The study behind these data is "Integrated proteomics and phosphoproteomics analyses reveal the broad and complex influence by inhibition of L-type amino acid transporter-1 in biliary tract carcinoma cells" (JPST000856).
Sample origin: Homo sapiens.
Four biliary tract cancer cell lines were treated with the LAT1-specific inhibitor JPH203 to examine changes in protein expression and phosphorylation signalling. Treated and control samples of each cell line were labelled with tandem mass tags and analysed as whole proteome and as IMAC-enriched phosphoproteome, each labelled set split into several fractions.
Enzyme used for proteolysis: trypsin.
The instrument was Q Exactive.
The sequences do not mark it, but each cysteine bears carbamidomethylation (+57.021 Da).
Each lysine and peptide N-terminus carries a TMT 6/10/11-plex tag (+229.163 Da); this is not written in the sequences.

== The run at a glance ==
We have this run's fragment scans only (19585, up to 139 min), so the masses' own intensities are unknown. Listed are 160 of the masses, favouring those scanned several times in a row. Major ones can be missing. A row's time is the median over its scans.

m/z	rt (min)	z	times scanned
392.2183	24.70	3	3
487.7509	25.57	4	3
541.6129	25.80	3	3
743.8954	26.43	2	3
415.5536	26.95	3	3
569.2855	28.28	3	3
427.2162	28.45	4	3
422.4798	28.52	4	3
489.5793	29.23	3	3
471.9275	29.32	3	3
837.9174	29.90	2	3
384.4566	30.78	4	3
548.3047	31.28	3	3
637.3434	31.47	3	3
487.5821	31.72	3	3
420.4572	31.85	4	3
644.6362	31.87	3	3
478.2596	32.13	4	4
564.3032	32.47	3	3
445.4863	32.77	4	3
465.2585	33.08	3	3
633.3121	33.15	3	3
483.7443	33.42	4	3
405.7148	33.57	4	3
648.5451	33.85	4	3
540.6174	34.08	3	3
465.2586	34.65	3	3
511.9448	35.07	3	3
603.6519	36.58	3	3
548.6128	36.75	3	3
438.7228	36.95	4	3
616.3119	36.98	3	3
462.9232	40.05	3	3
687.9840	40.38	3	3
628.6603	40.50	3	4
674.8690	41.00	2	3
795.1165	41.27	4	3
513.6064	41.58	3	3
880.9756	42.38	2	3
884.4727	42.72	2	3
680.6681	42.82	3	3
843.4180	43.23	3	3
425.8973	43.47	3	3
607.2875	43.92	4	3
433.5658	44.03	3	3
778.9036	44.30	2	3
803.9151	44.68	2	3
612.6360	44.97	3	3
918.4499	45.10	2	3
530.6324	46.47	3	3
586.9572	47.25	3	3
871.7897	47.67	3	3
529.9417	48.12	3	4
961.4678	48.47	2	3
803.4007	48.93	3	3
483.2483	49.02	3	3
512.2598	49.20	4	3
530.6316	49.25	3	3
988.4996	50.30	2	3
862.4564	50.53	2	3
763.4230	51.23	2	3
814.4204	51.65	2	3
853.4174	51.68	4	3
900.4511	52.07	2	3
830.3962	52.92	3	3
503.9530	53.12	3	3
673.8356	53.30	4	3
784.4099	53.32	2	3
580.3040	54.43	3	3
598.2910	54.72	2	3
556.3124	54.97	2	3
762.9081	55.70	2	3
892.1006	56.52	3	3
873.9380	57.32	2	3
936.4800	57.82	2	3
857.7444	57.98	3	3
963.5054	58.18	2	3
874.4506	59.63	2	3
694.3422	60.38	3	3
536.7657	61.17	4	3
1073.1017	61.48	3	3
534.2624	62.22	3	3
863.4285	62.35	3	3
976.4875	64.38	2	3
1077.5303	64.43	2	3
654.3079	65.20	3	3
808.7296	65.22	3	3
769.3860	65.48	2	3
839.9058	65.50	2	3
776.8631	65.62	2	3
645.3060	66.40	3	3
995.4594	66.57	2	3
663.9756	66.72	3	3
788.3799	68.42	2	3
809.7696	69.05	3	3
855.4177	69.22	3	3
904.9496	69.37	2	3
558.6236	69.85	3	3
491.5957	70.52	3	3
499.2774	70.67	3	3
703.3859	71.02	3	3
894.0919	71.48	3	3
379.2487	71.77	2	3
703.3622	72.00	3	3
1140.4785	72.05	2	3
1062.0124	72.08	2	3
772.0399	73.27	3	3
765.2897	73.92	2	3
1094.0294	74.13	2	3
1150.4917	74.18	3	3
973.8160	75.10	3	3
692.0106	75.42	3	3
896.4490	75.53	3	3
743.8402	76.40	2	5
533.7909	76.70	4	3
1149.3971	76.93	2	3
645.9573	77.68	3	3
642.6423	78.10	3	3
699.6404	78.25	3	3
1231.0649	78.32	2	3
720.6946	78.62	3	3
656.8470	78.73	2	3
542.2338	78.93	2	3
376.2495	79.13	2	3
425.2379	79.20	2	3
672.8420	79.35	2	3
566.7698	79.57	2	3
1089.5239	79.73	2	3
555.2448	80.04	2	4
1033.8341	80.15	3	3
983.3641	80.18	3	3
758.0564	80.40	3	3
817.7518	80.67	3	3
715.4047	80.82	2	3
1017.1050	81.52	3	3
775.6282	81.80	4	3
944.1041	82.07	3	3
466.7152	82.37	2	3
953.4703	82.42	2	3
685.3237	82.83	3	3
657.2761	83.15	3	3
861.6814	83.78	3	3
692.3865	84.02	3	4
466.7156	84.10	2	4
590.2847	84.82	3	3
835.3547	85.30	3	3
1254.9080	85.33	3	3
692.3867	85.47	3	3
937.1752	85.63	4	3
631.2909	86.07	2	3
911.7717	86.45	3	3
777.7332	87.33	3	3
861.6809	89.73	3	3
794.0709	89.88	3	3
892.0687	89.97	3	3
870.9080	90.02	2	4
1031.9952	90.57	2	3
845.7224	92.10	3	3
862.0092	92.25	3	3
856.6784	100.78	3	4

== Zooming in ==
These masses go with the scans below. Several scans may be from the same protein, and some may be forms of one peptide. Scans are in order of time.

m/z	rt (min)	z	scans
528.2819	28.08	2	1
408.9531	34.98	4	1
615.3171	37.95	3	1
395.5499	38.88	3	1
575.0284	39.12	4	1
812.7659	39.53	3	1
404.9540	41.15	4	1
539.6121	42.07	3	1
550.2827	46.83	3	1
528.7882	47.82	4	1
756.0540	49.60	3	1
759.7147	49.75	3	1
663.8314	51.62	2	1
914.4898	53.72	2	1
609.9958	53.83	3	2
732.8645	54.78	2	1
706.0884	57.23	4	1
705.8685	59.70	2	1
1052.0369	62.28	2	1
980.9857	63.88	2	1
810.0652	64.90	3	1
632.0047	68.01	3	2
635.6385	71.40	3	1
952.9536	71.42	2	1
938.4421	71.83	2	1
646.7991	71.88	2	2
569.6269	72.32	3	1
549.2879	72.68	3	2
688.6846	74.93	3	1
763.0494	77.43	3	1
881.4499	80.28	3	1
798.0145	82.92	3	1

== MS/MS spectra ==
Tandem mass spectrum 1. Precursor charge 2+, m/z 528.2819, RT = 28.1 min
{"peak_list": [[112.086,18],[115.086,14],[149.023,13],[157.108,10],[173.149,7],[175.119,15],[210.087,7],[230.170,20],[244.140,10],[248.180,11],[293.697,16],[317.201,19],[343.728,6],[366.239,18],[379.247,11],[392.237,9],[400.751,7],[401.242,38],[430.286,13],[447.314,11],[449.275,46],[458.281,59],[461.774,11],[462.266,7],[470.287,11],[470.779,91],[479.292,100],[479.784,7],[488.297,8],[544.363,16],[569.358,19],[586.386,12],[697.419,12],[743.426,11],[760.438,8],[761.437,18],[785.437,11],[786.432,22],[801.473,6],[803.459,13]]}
Fragment annotation: none made
Top candidate: no confident match

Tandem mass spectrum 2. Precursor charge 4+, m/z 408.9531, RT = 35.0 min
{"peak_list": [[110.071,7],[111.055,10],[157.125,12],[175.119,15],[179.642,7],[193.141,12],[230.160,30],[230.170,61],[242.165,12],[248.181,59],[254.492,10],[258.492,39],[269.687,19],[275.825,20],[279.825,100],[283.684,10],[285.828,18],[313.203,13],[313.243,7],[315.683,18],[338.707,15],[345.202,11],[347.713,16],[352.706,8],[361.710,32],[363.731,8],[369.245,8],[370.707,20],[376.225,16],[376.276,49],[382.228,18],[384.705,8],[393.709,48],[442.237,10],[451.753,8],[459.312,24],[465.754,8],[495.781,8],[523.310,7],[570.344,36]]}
Fragment annotation:
376.276: y1 +K
523.310: y2 +M(ox)
242.165: b2^2 +RP
315.683: b3^2 +M(ox)
459.312: y2-64
393.709: b5-98^2
442.237: b6-98^2
230.170: intact tag
Top candidate: RPM(ox)SS(ph)PEM(ox)K
Assignment confidence: 0.80
Next best: RPM(ox)S(ph)SPEM(ox)K [0.20]
Positional isomers that this scan does not fully resolve.
Source protein: Host cell factor 1 (HCFC1, P51610)

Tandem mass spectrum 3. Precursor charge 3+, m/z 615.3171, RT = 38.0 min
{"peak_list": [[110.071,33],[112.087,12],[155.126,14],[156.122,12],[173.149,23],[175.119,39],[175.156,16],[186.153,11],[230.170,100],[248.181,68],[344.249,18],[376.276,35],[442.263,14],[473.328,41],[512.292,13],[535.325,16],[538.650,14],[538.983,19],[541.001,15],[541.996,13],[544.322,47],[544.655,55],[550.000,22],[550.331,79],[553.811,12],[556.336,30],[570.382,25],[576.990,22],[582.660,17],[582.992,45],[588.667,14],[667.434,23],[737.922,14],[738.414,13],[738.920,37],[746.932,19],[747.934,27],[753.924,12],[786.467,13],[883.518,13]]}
Fragment annotation:
376.276: y1 +K
473.328: y2 +P
667.434: y4 +PP
570.382: b4
582.660: parent-98^3
230.170: intact tag
Top candidate: LVGAT(ph)ATSS(ph)PPPK
Assignment confidence: 0.40
Next best: LVGATAT(ph)SS(ph)PPPK [0.15]; LVGAT(ph)AT(ph)SSPPPK [0.15]; LVGAT(ph)ATS(ph)SPPPK [0.10]
Positional isomers that this scan does not fully resolve.
Source protein: UAP56-interacting factor (FYTTD1, Q96QD9), if the peptide is right

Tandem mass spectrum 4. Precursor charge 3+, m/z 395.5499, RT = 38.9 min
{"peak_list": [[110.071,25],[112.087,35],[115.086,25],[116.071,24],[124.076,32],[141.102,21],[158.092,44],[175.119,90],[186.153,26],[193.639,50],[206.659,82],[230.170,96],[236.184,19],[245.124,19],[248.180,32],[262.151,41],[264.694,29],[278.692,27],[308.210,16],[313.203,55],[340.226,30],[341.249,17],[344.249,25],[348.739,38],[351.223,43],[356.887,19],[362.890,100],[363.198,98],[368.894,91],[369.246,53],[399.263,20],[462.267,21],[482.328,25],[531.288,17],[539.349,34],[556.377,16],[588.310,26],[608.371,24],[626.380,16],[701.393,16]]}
Fragment annotation:
175.119: y1 +R
262.151: y2 +S
363.198: y3 +T
462.267: y4 +V
193.639: b1^2 +R
556.377: b3 +IG
278.692: b3^2
158.092: y1-17
245.124: y2-17
531.288: y5-98
588.310: y6-98
701.393: y7-98
482.328: b2-17
539.349: b3-17
313.203: b4-98^2
362.890: parent-98^3
112.087: imm(R-17)
230.170: intact tag
Top candidate: RIGS(ph)VTSR
Assignment confidence: 0.99
Source protein: Plakophilin-4 (PKP4, Q99569)

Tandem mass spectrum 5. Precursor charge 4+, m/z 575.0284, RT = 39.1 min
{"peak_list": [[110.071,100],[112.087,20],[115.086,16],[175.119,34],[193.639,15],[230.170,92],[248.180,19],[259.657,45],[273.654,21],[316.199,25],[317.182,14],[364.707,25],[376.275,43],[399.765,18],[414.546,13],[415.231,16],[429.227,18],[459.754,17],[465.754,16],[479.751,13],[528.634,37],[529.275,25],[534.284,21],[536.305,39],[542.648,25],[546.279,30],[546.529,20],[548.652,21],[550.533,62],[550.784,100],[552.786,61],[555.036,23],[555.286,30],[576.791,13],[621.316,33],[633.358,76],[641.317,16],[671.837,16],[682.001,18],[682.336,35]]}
Fragment annotation:
376.275: y1 +K
536.305: y2 +C
633.358: y3 +P
317.182: y3^2
459.754: y5^2 +RE
552.786: y7^2 +GE
621.316: y8^2 +H
414.546: y8^3
671.837: y9^2 +T
193.639: b1^2 +R
273.654: b2^2 +C
529.275: b2-17
364.707: b4-98^2
429.227: b5-98^2
479.751: b6-98^2
576.791: b8-98^2
641.317: b9-98^2
550.533: parent-98^4
110.071: imm(H)
112.087: imm(R-17)
230.170: intact tag
550.784: parent-98^4 isotope
Top candidate: RCLS(ph)ETHGEREPCK
Assignment confidence: 0.99
Source protein: E3 SUMO-protein ligase CBX4 (CBX4, O00257)

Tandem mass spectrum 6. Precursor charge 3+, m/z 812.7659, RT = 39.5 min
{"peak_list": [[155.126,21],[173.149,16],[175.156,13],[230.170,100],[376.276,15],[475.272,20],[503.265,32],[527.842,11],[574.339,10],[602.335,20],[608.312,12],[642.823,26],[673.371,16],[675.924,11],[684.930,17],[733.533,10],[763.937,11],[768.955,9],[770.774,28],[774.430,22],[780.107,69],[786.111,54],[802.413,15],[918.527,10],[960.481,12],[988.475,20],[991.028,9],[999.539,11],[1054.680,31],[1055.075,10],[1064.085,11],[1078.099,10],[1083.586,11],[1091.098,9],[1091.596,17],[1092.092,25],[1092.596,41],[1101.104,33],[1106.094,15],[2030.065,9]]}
Fragment annotation:
376.276: y1 +K
733.533: y2 +K
1054.680: y5 +PSH
527.842: y5^2
503.265: b3 +SGE
602.335: b4 +V
673.371: b5 +A
802.413: b6 +E
988.475: b8 +GE
608.312: b10^2 +AR
675.924: y8-98^2
768.955: y10-98^2
918.527: y13-98^2
642.823: b11-98^2
475.272: a3
574.339: a4
960.481: a8
780.107: parent-98^3
230.170: intact tag
Top candidate: SGEVAEGEARS(ph)PSHKK
Assignment confidence: 0.99
Source protein: E3 SUMO-protein ligase CBX4 (CBX4, O00257)

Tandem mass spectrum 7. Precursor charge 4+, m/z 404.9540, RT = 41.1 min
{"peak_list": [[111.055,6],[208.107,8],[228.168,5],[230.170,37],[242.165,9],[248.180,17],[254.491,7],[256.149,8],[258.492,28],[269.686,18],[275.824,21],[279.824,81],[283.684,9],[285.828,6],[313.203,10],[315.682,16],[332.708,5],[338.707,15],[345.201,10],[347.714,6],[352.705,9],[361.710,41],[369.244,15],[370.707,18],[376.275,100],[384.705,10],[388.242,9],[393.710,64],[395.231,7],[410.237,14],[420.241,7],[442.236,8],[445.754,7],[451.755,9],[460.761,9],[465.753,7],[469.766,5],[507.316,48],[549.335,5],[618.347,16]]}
Fragment annotation:
376.275: y1 +K
507.316: y2 +M
242.165: b2^2 +RP
315.682: b3^2 +M(ox)
618.347: y3-18
393.710: b5-98^2
442.236: b6-98^2
230.170: intact tag
Top candidate: RPM(ox)SS(ph)PEMK
Assignment confidence: 0.80
Next best: RPM(ox)S(ph)SPEMK [0.15]
Positional isomers that this scan does not fully resolve.
Source protein: Host cell factor 1 (HCFC1, P51610)

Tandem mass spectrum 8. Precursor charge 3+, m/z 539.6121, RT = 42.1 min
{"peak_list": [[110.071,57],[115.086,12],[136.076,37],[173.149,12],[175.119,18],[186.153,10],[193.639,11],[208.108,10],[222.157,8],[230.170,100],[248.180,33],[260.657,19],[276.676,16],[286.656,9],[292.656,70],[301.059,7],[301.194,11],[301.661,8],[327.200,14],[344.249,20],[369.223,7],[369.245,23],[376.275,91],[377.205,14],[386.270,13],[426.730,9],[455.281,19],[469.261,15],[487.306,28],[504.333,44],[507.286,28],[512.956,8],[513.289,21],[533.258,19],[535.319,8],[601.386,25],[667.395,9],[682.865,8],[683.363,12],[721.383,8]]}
Fragment annotation:
376.275: y1 +K
504.333: y2 +Q
667.395: y3 +Y
386.270: b1 +R
193.639: b1^2
487.306: y2-17
276.676: b3-98^2
426.730: b6-98^2
136.076: imm(Y)
230.170: intact tag
Top candidate: RPS(ph)EGNYQK
Assignment confidence: 0.98
Source protein: F-box/WD repeat-containing protein 11 (FBXW11, Q9UKB1)

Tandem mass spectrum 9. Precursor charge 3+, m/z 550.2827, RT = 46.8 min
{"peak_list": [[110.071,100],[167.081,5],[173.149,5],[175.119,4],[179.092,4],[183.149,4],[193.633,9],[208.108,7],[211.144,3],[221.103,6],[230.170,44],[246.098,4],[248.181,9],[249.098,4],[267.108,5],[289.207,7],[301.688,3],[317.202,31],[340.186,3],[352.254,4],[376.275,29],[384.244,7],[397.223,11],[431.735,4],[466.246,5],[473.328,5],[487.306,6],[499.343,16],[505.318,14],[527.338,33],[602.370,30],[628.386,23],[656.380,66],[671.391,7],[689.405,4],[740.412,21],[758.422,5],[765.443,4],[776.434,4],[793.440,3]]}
Fragment annotation:
376.275: y1 +K
505.318: y2 +E
602.370: y3 +P
301.688: y3^2
689.405: y4 +S
317.202: b1 +S
527.338: b3 +PL
656.380: b4 +E
793.440: b5 +H
397.223: b5^2
487.306: y2-18
671.391: y4-18
758.422: y5-98
431.735: b6-98^2
289.207: a1
499.343: a3
628.386: a4
765.443: a5
183.149: internal-PL-28
211.144: internal-PL
249.098: internal-EH-18
267.108: internal-EH
340.186: internal-PLE
110.071: imm(H)
230.170: intact tag
Top candidate: SPLEHS(ph)SPEK
Assignment confidence: 0.80
Next best: SPLEHSS(ph)PEK [0.20]
Positional isomers that this scan does not fully resolve.
Source protein: Unconventional myosin-IXb (MYO9B, Q13459)

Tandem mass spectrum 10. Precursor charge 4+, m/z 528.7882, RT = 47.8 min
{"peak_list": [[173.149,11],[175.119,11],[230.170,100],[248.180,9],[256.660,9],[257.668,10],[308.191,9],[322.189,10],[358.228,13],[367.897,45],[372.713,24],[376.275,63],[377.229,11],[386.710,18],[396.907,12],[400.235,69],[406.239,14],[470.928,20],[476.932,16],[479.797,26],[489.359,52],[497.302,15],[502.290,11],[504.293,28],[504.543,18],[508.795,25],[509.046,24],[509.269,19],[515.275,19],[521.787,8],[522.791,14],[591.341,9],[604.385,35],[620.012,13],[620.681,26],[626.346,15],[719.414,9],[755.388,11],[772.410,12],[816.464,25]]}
Fragment annotation:
376.275: y1 +K
489.359: y2 +L
604.385: y3 +D
719.414: y4 +D
816.464: y5 +P
358.228: b1 +Q
257.668: b2^2 +R
322.189: b3^2 +E
772.410: b4 +E
386.710: b4^2
377.229: b5^3 +K
497.302: b2-17
626.346: b3-17
755.388: b4-17
504.293: parent-98^4
230.170: intact tag
504.543: parent-98^4 isotope
Top candidate: QREEKS(ph)PDDLK
Assignment confidence: 0.99
Source protein: M-phase phosphoprotein 8 (MPHOSPH8, Q99549)

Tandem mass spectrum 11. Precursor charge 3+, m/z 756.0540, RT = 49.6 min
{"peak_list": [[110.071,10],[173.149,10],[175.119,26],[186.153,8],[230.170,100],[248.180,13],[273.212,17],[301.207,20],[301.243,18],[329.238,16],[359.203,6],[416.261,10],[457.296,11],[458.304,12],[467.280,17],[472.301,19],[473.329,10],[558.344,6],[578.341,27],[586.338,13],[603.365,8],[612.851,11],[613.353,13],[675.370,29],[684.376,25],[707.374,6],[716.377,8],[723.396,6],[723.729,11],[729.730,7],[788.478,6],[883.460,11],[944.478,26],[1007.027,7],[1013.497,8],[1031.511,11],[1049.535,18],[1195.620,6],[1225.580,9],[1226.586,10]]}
Fragment annotation:
175.119: y1 +R
416.261: y3 +IQ
329.238: b1 +V
457.296: b2 +Q
586.338: b3 +E
472.301: b4^2 +K
578.341: b6^2 +PD
1013.497: y10-98
1225.580: y12-98
612.851: b7-18^2
301.243: a1
558.344: a3
723.396: parent-98^3
230.170: intact tag
613.353: b7-18^2 isotope
723.729: parent-98^3 isotope
1226.586: y12-98 isotope
Top candidate: VQEKPDSPGGS(ph)TQ(deam)IQR
Assignment confidence: 0.50
Next best: VQEKPDS(ph)PGGSTQIQR isolated at M+1 [0.30]
Source protein: Unconventional myosin-IXb (MYO9B, Q13459), if the peptide is right

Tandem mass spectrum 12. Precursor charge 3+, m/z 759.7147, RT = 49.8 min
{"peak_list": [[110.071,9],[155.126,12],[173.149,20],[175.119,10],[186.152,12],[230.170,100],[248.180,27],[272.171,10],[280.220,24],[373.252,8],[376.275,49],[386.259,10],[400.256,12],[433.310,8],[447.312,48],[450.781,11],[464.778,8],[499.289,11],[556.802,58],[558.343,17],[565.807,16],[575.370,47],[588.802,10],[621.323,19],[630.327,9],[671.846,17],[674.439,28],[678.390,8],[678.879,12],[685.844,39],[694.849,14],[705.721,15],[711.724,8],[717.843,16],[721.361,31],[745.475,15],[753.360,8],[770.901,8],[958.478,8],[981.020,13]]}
Fragment annotation:
376.275: y1 +K
447.312: y2 +A
575.370: y3 +Q
674.439: y4 +V
745.475: y5 +A
558.343: y3-17
588.802: b6-98^2
717.843: b8-98^2
753.360: b9-98^2
230.170: intact tag
Top candidate: KM(ox)EES(ph)DEEAVQAK
Assignment confidence: 0.99
Source protein: Lysine-specific demethylase 2A (KDM2A, Q9Y2K7)

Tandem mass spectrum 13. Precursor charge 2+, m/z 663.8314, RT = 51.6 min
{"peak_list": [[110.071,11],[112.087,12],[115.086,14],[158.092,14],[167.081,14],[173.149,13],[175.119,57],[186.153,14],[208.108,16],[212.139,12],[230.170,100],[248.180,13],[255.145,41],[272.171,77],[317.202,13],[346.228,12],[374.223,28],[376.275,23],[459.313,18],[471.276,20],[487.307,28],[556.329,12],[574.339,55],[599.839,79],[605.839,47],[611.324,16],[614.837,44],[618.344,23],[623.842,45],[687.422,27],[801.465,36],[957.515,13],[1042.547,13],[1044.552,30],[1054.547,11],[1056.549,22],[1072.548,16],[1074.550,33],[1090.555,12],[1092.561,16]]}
Fragment annotation:
175.119: y1 +R
272.171: y2 +P
374.223: b2 +GS
487.307: b3 +I
574.339: b4 +S
687.422: b5 +L
801.465: b6 +N
158.092: y1-17
255.145: y2-17
556.329: b4-18
957.515: b8-98
346.228: a2
459.313: a3
112.087: imm(R-17)
230.170: intact tag
Top candidate: GSISLNSS(ph)PR
Assignment confidence: 0.95
Source protein: Mitogen-activated protein kinase kinase kinase 20 (MAP3K20, Q9NYL2)

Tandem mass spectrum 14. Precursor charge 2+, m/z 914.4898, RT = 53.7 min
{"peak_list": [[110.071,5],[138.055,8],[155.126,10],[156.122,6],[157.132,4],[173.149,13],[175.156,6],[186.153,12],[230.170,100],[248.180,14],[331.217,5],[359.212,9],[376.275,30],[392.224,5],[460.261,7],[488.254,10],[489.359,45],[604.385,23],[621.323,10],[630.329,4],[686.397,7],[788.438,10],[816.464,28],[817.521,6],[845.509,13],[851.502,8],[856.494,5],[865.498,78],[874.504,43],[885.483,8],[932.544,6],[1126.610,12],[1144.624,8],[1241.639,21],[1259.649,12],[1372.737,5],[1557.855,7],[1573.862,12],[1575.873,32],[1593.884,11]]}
Compared with scan 10, this peptide measures about 284.16 Da lighter. Shared peaks include scan 10's y1, y2, y3 and y5. Moved by the same mass: scan 10's b4 to 488.254 (b2 here).
Fragment annotation:
376.275: y1 +K
489.359: y2 +L
604.385: y3 +D
816.464: y5 +PD
359.212: b1 +E
488.254: b2 +E
845.509: b3 +K
885.483: y6-98
686.397: y8-98^2
1126.610: b6-98
1241.639: b7-98
621.323: b7-98^2
331.217: a1
460.261: a2
817.521: a3
865.498: parent-98^2
230.170: intact tag
Top candidate: EEKS(ph)PDDLK
Assignment confidence: 0.99
Source protein: M-phase phosphoprotein 8 (MPHOSPH8, Q99549)

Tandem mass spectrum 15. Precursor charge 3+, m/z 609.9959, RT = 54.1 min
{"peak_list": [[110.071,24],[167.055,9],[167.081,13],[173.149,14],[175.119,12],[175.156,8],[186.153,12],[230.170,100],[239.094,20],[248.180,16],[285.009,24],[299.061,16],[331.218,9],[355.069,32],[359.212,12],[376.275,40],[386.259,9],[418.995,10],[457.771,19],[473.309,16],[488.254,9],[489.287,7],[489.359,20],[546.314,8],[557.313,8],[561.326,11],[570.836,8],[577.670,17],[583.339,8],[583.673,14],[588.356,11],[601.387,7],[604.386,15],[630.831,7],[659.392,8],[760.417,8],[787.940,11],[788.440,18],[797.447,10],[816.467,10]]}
Same neutral mass as scan 14, in a different charge state and at about the same time. Shared peaks include scan 14's b1, b2, y1, y2, y3 and y5.
Fragment annotation:
376.275: y1 +K
489.359: y2 +L
604.386: y3 +D
816.467: y5 +PD
359.212: b1 +E
488.254: b2 +E
457.771: b4-98^2
331.218: a1
230.170: intact tag
Top candidate: EEKS(ph)PDDLK
Assignment confidence: 0.99
Source protein: M-phase phosphoprotein 8 (MPHOSPH8, Q99549)

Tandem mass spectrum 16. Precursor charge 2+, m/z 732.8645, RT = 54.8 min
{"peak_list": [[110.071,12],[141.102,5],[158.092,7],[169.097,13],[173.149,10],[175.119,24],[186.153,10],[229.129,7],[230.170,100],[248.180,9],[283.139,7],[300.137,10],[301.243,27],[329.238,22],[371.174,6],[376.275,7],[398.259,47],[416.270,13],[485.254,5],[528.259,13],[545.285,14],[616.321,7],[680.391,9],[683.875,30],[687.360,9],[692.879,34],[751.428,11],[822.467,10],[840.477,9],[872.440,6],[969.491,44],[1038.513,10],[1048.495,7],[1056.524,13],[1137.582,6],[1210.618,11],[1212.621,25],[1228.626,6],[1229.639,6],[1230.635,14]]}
Fragment annotation:
175.119: y1 +R
545.285: y5
616.321: y6 +A
687.360: y7 +A
872.440: y9 +GQ
969.491: y10 +P
485.254: y10^2
329.238: b1 +V
158.092: y1-17
229.129: y2-17
528.259: y5-17
1038.513: y11-98
398.259: b2-98
680.391: b5-98
751.428: b6-98
822.467: b7-98
301.243: a1
683.875: parent-98^2
141.102: internal-AP-28
169.097: internal-AP
283.139: internal-PGQ
300.137: internal-PAM
371.174: internal-APAM
230.170: intact tag
Top candidate: VS(ph)PGQAAPAMAR
Assignment confidence: 0.99
Source protein: Tonsoku-like protein (TONSL, Q96HA7)

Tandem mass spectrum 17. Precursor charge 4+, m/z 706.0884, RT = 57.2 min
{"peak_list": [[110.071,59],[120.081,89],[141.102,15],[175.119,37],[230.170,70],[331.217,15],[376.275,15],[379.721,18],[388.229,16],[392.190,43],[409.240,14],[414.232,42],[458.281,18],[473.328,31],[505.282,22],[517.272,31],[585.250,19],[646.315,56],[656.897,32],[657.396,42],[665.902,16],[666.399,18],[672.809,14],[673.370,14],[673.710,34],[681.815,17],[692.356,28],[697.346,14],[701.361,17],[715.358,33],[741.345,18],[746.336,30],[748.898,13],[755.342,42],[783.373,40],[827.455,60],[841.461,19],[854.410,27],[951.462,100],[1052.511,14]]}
Fragment annotation:
175.119: y1 +R
388.229: y3 +NV
517.272: y4 +E
646.315: y5 +E
783.373: y6 +H
392.190: y6^2
854.410: y7 +A
951.462: y8 +P
1052.511: y9 +T
331.217: b1 +T
505.282: b3 +SS
379.721: b5^2 +PR
755.342: b12^2
827.455: b6-98
414.232: b6-98^2
681.815: b11-18^2
746.336: b12-18^2
585.250: internal-PPSSSE
110.071: imm(H)
120.081: imm(F)
230.170: intact tag
Top candidate: TSSPRS(ph)PPSSSEIFTPAHEENVR
Assignment confidence: 0.95
Source protein: Mapk-regulated corepressor-interacting protein 1 (MCRIP1, C9JLW8)

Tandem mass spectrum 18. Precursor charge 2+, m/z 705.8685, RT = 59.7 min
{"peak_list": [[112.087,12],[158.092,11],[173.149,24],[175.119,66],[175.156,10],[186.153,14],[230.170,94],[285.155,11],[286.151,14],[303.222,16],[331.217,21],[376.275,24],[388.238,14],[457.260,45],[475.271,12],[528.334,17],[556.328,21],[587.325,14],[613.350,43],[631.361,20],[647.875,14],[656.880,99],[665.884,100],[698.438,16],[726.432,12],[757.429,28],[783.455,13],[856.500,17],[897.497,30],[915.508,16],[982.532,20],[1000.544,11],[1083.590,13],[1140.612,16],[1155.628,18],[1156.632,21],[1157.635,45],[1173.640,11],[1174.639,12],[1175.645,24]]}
Fragment annotation:
175.119: y1 +R
587.325: y5
757.429: y7 +GI
856.500: y8 +V
331.217: b1 +T
388.238: b2 +G
158.092: y1-17
286.151: y2-17
982.532: y10-98
457.260: b3-98
556.328: b4-98
613.350: b5-98
726.432: b6-98
783.455: b7-98
897.497: b8-98
303.222: a1
656.880: parent-98^2
285.155: internal-IGN
112.087: imm(R-17)
230.170: intact tag
Top candidate: TGS(ph)VGIGNLQR
Assignment confidence: 0.99
Source protein: Plakophilin-4 (PKP4, Q99569)

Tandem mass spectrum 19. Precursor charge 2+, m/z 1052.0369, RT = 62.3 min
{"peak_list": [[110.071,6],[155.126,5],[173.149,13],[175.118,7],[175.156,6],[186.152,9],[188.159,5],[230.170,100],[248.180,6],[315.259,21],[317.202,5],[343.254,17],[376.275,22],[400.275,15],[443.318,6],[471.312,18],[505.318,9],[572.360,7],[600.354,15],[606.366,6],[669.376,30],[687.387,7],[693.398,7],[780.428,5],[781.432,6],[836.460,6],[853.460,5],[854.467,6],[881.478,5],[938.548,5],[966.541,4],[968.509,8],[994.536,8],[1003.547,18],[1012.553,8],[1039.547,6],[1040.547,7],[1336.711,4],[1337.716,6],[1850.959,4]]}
Fragment annotation:
376.275: y1 +K
505.318: y2 +E
606.366: y3 +T
693.398: y4 +S
780.428: y5 +S
881.478: y6 +T
968.509: y7 +S
1039.547: y8 +A
1336.711: y11 +PSI
343.254: b1 +L
400.275: b2 +G
471.312: b3 +A
600.354: b4 +E
669.376: b5-98
853.460: b7-98
966.541: b8-98
315.259: a1
443.318: a3
572.360: a4
230.170: intact tag
1337.716: y11 isotope
Top candidate: LGAES(ph)PSIASTSSTEK
Assignment confidence: 0.75
Next best: LGAESPS(ph)IASTSSTEK [0.25]
Positional isomers that this scan does not fully resolve.
Source protein: Plakophilin-4 (PKP4, Q99569)

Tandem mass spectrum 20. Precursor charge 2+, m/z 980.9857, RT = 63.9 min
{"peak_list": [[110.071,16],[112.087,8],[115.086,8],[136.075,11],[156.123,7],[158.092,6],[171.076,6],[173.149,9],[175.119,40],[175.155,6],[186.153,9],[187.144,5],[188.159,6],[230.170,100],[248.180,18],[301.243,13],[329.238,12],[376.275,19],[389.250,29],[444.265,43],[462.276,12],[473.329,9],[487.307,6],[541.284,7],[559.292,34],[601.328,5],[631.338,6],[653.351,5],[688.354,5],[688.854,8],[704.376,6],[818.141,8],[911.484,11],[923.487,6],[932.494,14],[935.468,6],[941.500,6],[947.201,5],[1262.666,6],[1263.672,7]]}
Fragment annotation:
175.119: y1 +R
389.250: y3 +TI
329.238: b1 +V
444.265: b2 +D
158.092: y1-17
301.243: a1
112.087: imm(R-17)
136.075: imm(Y)
230.170: intact tag
Top candidate: VDEPLS(ph)CSYVLTIR
Assignment confidence: 0.25
Next best: VDEPLSCS(ph)YVLTIR [0.15]; VDEPLSCSY(ph)VLTIR [0.10]
Positional isomers that this scan does not fully resolve.
Source protein: Protein OS-9 (OS9, Q13438), if the peptide is right

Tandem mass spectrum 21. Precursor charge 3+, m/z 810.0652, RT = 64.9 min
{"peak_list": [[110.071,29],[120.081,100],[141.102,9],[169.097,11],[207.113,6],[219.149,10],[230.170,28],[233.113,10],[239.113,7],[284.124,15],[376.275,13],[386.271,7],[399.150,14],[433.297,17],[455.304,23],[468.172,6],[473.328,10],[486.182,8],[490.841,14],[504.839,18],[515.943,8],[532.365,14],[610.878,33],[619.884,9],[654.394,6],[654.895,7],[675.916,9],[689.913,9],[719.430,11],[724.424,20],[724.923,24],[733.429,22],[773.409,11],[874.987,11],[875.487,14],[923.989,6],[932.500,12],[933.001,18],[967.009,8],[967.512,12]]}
Fragment annotation:
233.113: y2 +VD
386.271: b1 +R
923.989: b13^2
455.304: b4-98^2
504.839: b5-98^2
610.878: b7-98^2
654.394: b8-98^2
689.913: b9-98^2
733.429: b10-98^2
773.409: b10-18^2
874.987: b13-98^2
932.500: b14-98^2
141.102: internal-PA-28
169.097: internal-PA
284.124: internal-PAD
399.150: internal-PADD
486.182: internal-PADDS
120.081: imm(F)
230.170: intact tag
654.895: b8-98^2 isotope
875.487: b13-98^2 isotope
933.001: b14-98^2 isotope
Top candidate: RKPS(ph)VPDSASPADDSFVD
Assignment confidence: 0.50
Source protein: SH2/SH3 adapter protein NCK1 (NCK1, P16333), if the peptide is right

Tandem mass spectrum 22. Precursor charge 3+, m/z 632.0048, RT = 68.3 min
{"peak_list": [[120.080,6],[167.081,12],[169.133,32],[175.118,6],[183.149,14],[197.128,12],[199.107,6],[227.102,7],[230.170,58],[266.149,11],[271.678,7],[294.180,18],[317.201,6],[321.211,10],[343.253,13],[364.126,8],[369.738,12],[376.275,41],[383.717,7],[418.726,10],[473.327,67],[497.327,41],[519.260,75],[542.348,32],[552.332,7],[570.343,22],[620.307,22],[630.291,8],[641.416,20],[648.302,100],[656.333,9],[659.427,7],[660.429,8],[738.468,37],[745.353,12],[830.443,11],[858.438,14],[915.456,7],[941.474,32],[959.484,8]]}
Fragment annotation:
376.275: y1 +K
473.327: y2 +P
659.427: y4 +VS
317.201: b1 +S
519.260: b3 +SD
648.302: b4 +Q(deam)
745.353: b5 +P
858.438: b6 +L
542.348: y3-18
271.678: y3-18^2
641.416: y4-18
321.211: y4-18^2
738.468: y5-18
369.738: y5-18^2
630.291: b4-18
941.474: b7-98
620.307: a4
830.443: a6
169.133: internal-VP-28
197.128: internal-VP
199.107: internal-Q(deam)P-28
227.102: internal-Q(deam)P
230.170: intact tag
Top candidate: SSDQ(deam)PLT(ph)VPVSPK
Assignment confidence: 0.50
Next best: SSDQPLTVPVS(ph)PK isolated at M+1 [0.10]
Source protein: Targeting protein for Xklp2 (TPX2, Q9ULW0), if the peptide is right

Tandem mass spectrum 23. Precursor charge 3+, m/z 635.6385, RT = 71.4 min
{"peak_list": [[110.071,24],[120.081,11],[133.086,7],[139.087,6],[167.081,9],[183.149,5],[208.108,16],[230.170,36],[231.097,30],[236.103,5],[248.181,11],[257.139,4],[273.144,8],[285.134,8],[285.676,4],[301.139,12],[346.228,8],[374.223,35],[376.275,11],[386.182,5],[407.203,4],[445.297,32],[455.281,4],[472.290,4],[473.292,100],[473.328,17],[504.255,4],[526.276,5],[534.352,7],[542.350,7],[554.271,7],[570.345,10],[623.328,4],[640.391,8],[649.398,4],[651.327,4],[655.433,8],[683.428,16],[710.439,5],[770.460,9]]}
Fragment annotation:
231.097: y2 +PD
374.223: b2 +GS
473.292: b3 +V
570.345: b4 +P
683.428: b5 +L
770.460: b6 +S
455.281: b3-18
346.228: a2
445.297: a3
542.350: a4
655.433: a5
257.139: internal-HF-28
285.134: internal-HF
386.182: internal-THF
407.203: internal-PATH
504.255: internal-PPATH
554.271: internal-PATHF
651.327: internal-PPATHF
110.071: imm(H)
120.081: imm(F)
230.170: intact tag
Top candidate: GSVPLSSS(ph)PPATHFPD
Assignment confidence: 0.30
Next best: GSVPLSSSPPAT(ph)HFPD [0.25]; GSVPLSS(ph)SPPATHFPD [0.10]
Positional isomers that this scan does not fully resolve.
Source protein: DNA topoisomerase 2-alpha (TOP2A, P11388), if the peptide is right

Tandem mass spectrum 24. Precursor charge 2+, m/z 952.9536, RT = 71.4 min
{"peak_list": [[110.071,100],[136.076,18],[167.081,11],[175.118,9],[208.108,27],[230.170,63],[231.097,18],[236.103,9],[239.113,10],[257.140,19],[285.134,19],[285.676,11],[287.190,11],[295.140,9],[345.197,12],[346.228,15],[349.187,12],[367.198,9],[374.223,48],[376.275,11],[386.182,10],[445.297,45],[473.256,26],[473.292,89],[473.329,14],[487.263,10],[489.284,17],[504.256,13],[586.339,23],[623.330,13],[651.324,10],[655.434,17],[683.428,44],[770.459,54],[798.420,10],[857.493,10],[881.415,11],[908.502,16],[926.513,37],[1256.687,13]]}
Fragment annotation:
231.097: y2 +PD
881.415: y8
287.190: b1 +G
374.223: b2 +S
473.292: b3 +V
683.428: b5 +PL
770.459: b6 +S
857.493: b7 +S
926.513: b8-98
346.228: a2
445.297: a3
655.434: a5
239.113: internal-TH
257.140: internal-HF-28
285.134: internal-HF
367.198: internal-PPAT
386.182: internal-THF
504.256: internal-PPATH
651.324: internal-PPATHF
110.071: imm(H)
230.170: intact tag
Top candidate: GSVPLSSS(ph)PPATHFPD
Assignment confidence: 0.80
Source protein: DNA topoisomerase 2-alpha (TOP2A, P11388), if the peptide is right

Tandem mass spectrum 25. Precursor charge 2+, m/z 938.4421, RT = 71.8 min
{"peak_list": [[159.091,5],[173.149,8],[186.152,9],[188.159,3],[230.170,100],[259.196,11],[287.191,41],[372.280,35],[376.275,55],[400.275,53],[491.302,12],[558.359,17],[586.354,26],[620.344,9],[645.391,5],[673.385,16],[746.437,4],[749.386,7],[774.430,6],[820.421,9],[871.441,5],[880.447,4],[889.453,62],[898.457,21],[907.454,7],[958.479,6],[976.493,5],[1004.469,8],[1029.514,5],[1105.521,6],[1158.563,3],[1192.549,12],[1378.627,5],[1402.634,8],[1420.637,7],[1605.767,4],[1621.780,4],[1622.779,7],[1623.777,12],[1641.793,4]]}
Fragment annotation:
376.275: y1 +K
491.302: y2 +D
620.344: y3 +E
749.386: y4 +E
820.421: y5 +A
287.191: b1 +G
400.275: b2 +L
586.354: b3 +W
673.385: b4 +S
774.430: b5 +T
889.453: b6 +D
1004.469: y7-98
1105.521: y8-98
1192.549: y9-98
1378.627: y10-98
958.479: b7-98
1029.514: b8-98
1158.563: b9-98
1402.634: b11-98
259.196: a1
372.280: a2
558.359: a3
645.391: a4
746.437: a5
159.091: imm(W)
230.170: intact tag
Top candidate: GLWSTDS(ph)AEEDK
Assignment confidence: 0.95
Source protein: M-phase phosphoprotein 8 (MPHOSPH8, Q99549)

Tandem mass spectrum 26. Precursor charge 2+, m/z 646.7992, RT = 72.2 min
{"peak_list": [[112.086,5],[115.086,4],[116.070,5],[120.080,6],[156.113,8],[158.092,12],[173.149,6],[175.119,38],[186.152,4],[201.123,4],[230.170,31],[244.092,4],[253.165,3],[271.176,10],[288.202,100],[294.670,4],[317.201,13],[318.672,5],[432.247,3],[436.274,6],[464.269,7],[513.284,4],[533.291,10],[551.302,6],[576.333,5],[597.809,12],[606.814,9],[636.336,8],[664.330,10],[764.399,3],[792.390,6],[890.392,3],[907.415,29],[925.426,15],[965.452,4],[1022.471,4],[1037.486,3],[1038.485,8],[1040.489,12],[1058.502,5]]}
Fragment annotation:
175.119: y1 +R
288.202: y2 +L
317.201: b1 +S
464.269: b2 +F
158.092: y1-17
271.176: y2-17
513.284: y4-18
533.291: b3-98
664.330: b4-98
792.390: b5-98
907.415: b6-98
436.274: a2
597.809: parent-98^2
244.092: internal-QD
112.086: imm(R-17)
120.080: imm(F)
230.170: intact tag
Top candidate: SFS(ph)MQDLR
Assignment confidence: 0.99
Source protein: Receptor expression-enhancing protein 4 (REEP4, Q9H6H4)

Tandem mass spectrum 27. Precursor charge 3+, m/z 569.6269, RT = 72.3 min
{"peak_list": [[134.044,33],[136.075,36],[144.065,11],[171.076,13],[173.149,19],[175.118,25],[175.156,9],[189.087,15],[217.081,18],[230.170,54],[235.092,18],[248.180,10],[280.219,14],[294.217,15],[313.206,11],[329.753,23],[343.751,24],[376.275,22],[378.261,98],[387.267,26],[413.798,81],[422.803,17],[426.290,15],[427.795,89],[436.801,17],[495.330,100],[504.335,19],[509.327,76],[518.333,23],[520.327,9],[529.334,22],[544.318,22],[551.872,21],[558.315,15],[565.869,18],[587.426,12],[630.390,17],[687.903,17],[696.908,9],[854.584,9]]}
Fragment annotation:
134.044: y1 +D
235.092: y2 +T
587.426: b1 +K
294.217: b1^2
343.751: b2^2 +V
558.315: b5^2 +S(ph)VY
217.081: y2-18
378.261: b3-98^2
854.584: b4-98
427.795: b4-98^2
509.327: b5-98^2
565.869: b6-98^2
630.390: b7-98^2
687.903: b8-98^2
136.075: imm(Y)
230.170: intact tag
Top candidate: KVS(ph)VYLEDTD
Assignment confidence: 0.99
Source protein: Myelin protein zero-like protein 2 (MPZL2, O60487)

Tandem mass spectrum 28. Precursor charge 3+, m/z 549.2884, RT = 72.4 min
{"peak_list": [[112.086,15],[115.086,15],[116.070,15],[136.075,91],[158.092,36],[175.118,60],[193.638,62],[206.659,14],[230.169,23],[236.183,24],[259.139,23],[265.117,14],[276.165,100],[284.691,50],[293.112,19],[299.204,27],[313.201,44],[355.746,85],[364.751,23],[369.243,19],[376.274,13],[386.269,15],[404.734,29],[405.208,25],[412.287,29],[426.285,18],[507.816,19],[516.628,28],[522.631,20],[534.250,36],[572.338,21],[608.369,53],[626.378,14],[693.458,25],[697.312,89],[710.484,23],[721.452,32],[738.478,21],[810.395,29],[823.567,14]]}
Fragment annotation:
175.118: y1 +R
276.165: y2 +T
405.208: y3 +E
534.250: y4 +E
697.312: y5 +Y
810.395: y6 +I
386.269: b1 +R
193.638: b1^2
158.092: y1-17
259.139: y2-17
284.691: b3-98^2
313.201: b4-98^2
738.478: b5-98
426.285: b6-98^2
507.816: b7-98^2
572.338: b8-98^2
516.628: parent-98^3
265.117: internal-YE-28
293.112: internal-YE
112.086: imm(R-17)
136.075: imm(Y)
230.169: intact tag
Top candidate: RIS(ph)GLIYEETR
Assignment confidence: 0.99
Source protein: Histone H4 (H4C1, P62805)

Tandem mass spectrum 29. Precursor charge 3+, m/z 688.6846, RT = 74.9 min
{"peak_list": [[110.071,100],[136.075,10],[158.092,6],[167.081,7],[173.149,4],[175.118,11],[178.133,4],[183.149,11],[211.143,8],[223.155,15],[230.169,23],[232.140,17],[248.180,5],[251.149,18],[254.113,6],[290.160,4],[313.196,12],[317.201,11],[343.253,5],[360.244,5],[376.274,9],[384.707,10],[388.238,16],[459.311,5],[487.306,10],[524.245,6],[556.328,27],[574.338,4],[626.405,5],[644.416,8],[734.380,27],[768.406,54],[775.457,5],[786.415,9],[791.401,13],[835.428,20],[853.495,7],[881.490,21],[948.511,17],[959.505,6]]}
Fragment annotation:
175.118: y1 +R
232.140: y2 +G
524.245: y4 +YE
734.380: y6 +PI
835.428: y7 +T
948.511: y8 +I
317.201: b1 +S
388.238: b2 +A
487.306: b3 +V
158.092: y1-17
254.113: y4-17^2
556.328: b4-98
768.406: b6-98
881.490: b7-98
360.244: a2
459.311: a3
183.149: internal-PI-28
211.143: internal-PI
223.155: internal-LH-28
251.149: internal-LH
110.071: imm(H)
136.075: imm(Y)
230.169: intact tag
Top candidate: SAVS(ph)PDLHITPIYEGR
Assignment confidence: 0.99
Source protein: Plakophilin-4 (PKP4, Q99569)

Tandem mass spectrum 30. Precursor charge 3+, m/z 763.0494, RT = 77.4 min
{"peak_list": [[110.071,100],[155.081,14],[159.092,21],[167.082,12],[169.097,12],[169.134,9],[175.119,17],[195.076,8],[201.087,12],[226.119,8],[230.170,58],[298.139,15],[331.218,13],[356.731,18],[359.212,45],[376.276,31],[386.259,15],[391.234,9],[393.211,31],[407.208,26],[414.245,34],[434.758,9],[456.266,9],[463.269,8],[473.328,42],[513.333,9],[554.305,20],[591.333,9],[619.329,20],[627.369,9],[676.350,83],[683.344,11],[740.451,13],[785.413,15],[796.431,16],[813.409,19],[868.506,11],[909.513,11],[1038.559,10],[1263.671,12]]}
Fragment annotation:
175.119: y1 +R
414.245: y4 +PAA
359.212: b1 +E
456.266: b2 +P
619.329: b3 +Y
676.350: b4 +G
813.409: b5 +H
407.208: b5^2
554.305: y6-98
683.344: y7-98
796.431: y8-98
909.513: y9-98
1038.559: y10-98
1263.671: y13-98
331.218: a1
591.333: a3
785.413: a5
155.081: internal-GP
169.097: internal-PA
201.087: internal-AE
226.119: internal-GPA
298.139: internal-PAE
110.071: imm(H)
230.170: intact tag
Top candidate: EPYGHLGPAELLEAS(ph)PAAR
Assignment confidence: 0.99
Source protein: Ribosomal oxygenase 1 (RIOX1, Q9H6W3)

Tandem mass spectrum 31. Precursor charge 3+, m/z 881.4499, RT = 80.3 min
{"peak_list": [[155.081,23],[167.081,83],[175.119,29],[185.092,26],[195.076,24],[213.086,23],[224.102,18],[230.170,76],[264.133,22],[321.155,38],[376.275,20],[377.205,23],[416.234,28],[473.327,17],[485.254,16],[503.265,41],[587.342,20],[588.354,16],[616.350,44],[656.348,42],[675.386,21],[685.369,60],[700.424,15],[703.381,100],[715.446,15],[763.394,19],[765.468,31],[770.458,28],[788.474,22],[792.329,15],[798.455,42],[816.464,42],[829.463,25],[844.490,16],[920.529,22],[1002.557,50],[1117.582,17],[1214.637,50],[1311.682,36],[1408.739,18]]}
Fragment annotation:
175.119: y1 +R
715.446: y6
844.490: y7 +E
1002.557: y9 +GT
1117.582: y10 +D
1214.637: y11 +P
1311.682: y12 +P
656.348: y12^2
1408.739: y13 +P
416.234: b2 +GE
503.265: b3 +S
616.350: b4 +L
703.381: b5 +S
816.464: b6 +L
485.254: b3-18
685.369: b5-18
798.455: b6-18
588.354: a4
675.386: a5
788.474: a6
155.081: internal-PG
185.092: internal-PD-28
213.086: internal-PD
230.170: intact tag
Top candidate: GESLSLPGPS(ph)PPPDGTEQVIISR
Assignment confidence: 0.99
Source protein: Protein Niban 1 (NIBAN1, Q9BZQ8)

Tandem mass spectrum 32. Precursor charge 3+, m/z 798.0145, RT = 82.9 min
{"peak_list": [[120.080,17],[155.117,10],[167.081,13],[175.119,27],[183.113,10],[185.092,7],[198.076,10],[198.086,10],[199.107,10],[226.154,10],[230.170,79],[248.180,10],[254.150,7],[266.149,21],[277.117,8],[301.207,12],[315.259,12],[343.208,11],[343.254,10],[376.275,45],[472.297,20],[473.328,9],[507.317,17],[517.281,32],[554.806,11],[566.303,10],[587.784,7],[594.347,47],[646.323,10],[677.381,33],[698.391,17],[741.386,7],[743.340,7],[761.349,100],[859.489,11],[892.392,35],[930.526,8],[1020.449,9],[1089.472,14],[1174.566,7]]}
Fragment annotation:
376.275: y1 +K
507.317: y2 +M
594.347: y3 +S
741.386: y4 +M(ox)
301.207: b1 +A
517.281: b3 +TD
646.323: b4 +E
761.349: b5 +D
892.392: b6 +M
1020.449: b7 +Q
677.381: y4-64
743.340: b5-18
1089.472: b8-98
230.170: intact tag
Top candidate: ATDEDMQS(ph)LAS(ph)LM(ox)SMK
Assignment confidence: 0.99
Source protein: EH domain-binding protein 1 (EHBP1, Q8NDI1)

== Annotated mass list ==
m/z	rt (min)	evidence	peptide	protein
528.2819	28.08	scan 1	unlabelled	-
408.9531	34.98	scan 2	RPM(ox)SS(ph)PEM(ox)K (site uncertain)	HCFC1
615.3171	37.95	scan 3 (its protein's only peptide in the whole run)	LVGAT(ph)ATSS(ph)PPPK (only a guess)	FYTTD1, if the peptide is right (rests on one peptide)
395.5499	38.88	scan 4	RIGS(ph)VTSR	PKP4
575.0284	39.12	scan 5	RCLS(ph)ETHGEREPCK	CBX4
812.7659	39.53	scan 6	SGEVAEGEARS(ph)PSHKK	CBX4
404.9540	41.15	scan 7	RPM(ox)SS(ph)PEMK (site uncertain)	HCFC1
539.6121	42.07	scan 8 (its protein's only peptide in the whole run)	RPS(ph)EGNYQK	FBXW11 (rests on one peptide)
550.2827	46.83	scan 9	SPLEHS(ph)SPEK (site uncertain)	MYO9B
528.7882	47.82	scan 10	QREEKS(ph)PDDLK	MPHOSPH8
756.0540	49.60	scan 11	VQEKPDSPGGS(ph)TQ(deam)IQR (only a guess)	MYO9B, if the peptide is right
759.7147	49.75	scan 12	KM(ox)EES(ph)DEEAVQAK	KDM2A
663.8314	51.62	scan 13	GSISLNSS(ph)PR	MAP3K20
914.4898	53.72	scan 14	EEKS(ph)PDDLK	MPHOSPH8
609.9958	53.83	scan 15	EEKS(ph)PDDLK	MPHOSPH8
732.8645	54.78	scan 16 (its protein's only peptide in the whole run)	VS(ph)PGQAAPAMAR	TONSL (rests on one peptide)
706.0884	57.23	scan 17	TSSPRS(ph)PPSSSEIFTPAHEENVR	MCRIP1
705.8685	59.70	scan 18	TGS(ph)VGIGNLQR	PKP4
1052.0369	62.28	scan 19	LGAES(ph)PSIASTSSTEK (site uncertain)	PKP4
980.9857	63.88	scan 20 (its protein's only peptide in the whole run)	VDEPLS(ph)CSYVLTIR (only a guess)	OS9, if the peptide is right (rests on one peptide)
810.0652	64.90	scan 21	RKPS(ph)VPDSASPADDSFVD (only a guess)	NCK1, if the peptide is right
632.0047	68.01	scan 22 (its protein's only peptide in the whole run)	SSDQ(deam)PLT(ph)VPVSPK (uncertain)	TPX2, if the peptide is right (rests on one peptide)
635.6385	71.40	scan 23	GSVPLSSS(ph)PPATHFPD (only a guess)	TOP2A, if the peptide is right
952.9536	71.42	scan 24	GSVPLSSS(ph)PPATHFPD (uncertain)	TOP2A, if the peptide is right
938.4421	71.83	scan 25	GLWSTDS(ph)AEEDK	MPHOSPH8
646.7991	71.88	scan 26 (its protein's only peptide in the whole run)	SFS(ph)MQDLR	REEP4 (rests on one peptide)
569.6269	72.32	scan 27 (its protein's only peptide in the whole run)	KVS(ph)VYLEDTD	MPZL2 (rests on one peptide)
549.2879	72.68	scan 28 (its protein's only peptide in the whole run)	RIS(ph)GLIYEETR	H4C1 (rests on one peptide)
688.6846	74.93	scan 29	SAVS(ph)PDLHITPIYEGR	PKP4
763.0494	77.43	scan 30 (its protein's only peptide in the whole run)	EPYGHLGPAELLEAS(ph)PAAR	RIOX1 (rests on one peptide)
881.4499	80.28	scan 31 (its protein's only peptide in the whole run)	GESLSLPGPS(ph)PPPDGTEQVIISR	NIBAN1 (rests on one peptide)
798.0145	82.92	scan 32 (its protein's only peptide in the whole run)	ATDEDMQS(ph)LAS(ph)LM(ox)SMK	EHBP1 (rests on one peptide)

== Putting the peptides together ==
- Scans 4, 18, 19 and 29: 4 peptides of Plakophilin-4 (PKP4, Q99569). These scans cover residues 71-86, 287-294, 403-418 and 445-455 of its 1192 residues.
- Scans 5 and 6: 2 peptides of E3 SUMO-protein ligase CBX4 (CBX4, O00257). These scans cover residues 281-296 and 412-425 of its 560 residues.
- Scans 10, 14, 15 and 25: 3 peptides of M-phase phosphoprotein 8 (MPHOSPH8, Q99549). These scans cover residues 159-169 and 397-408 of its 860 residues.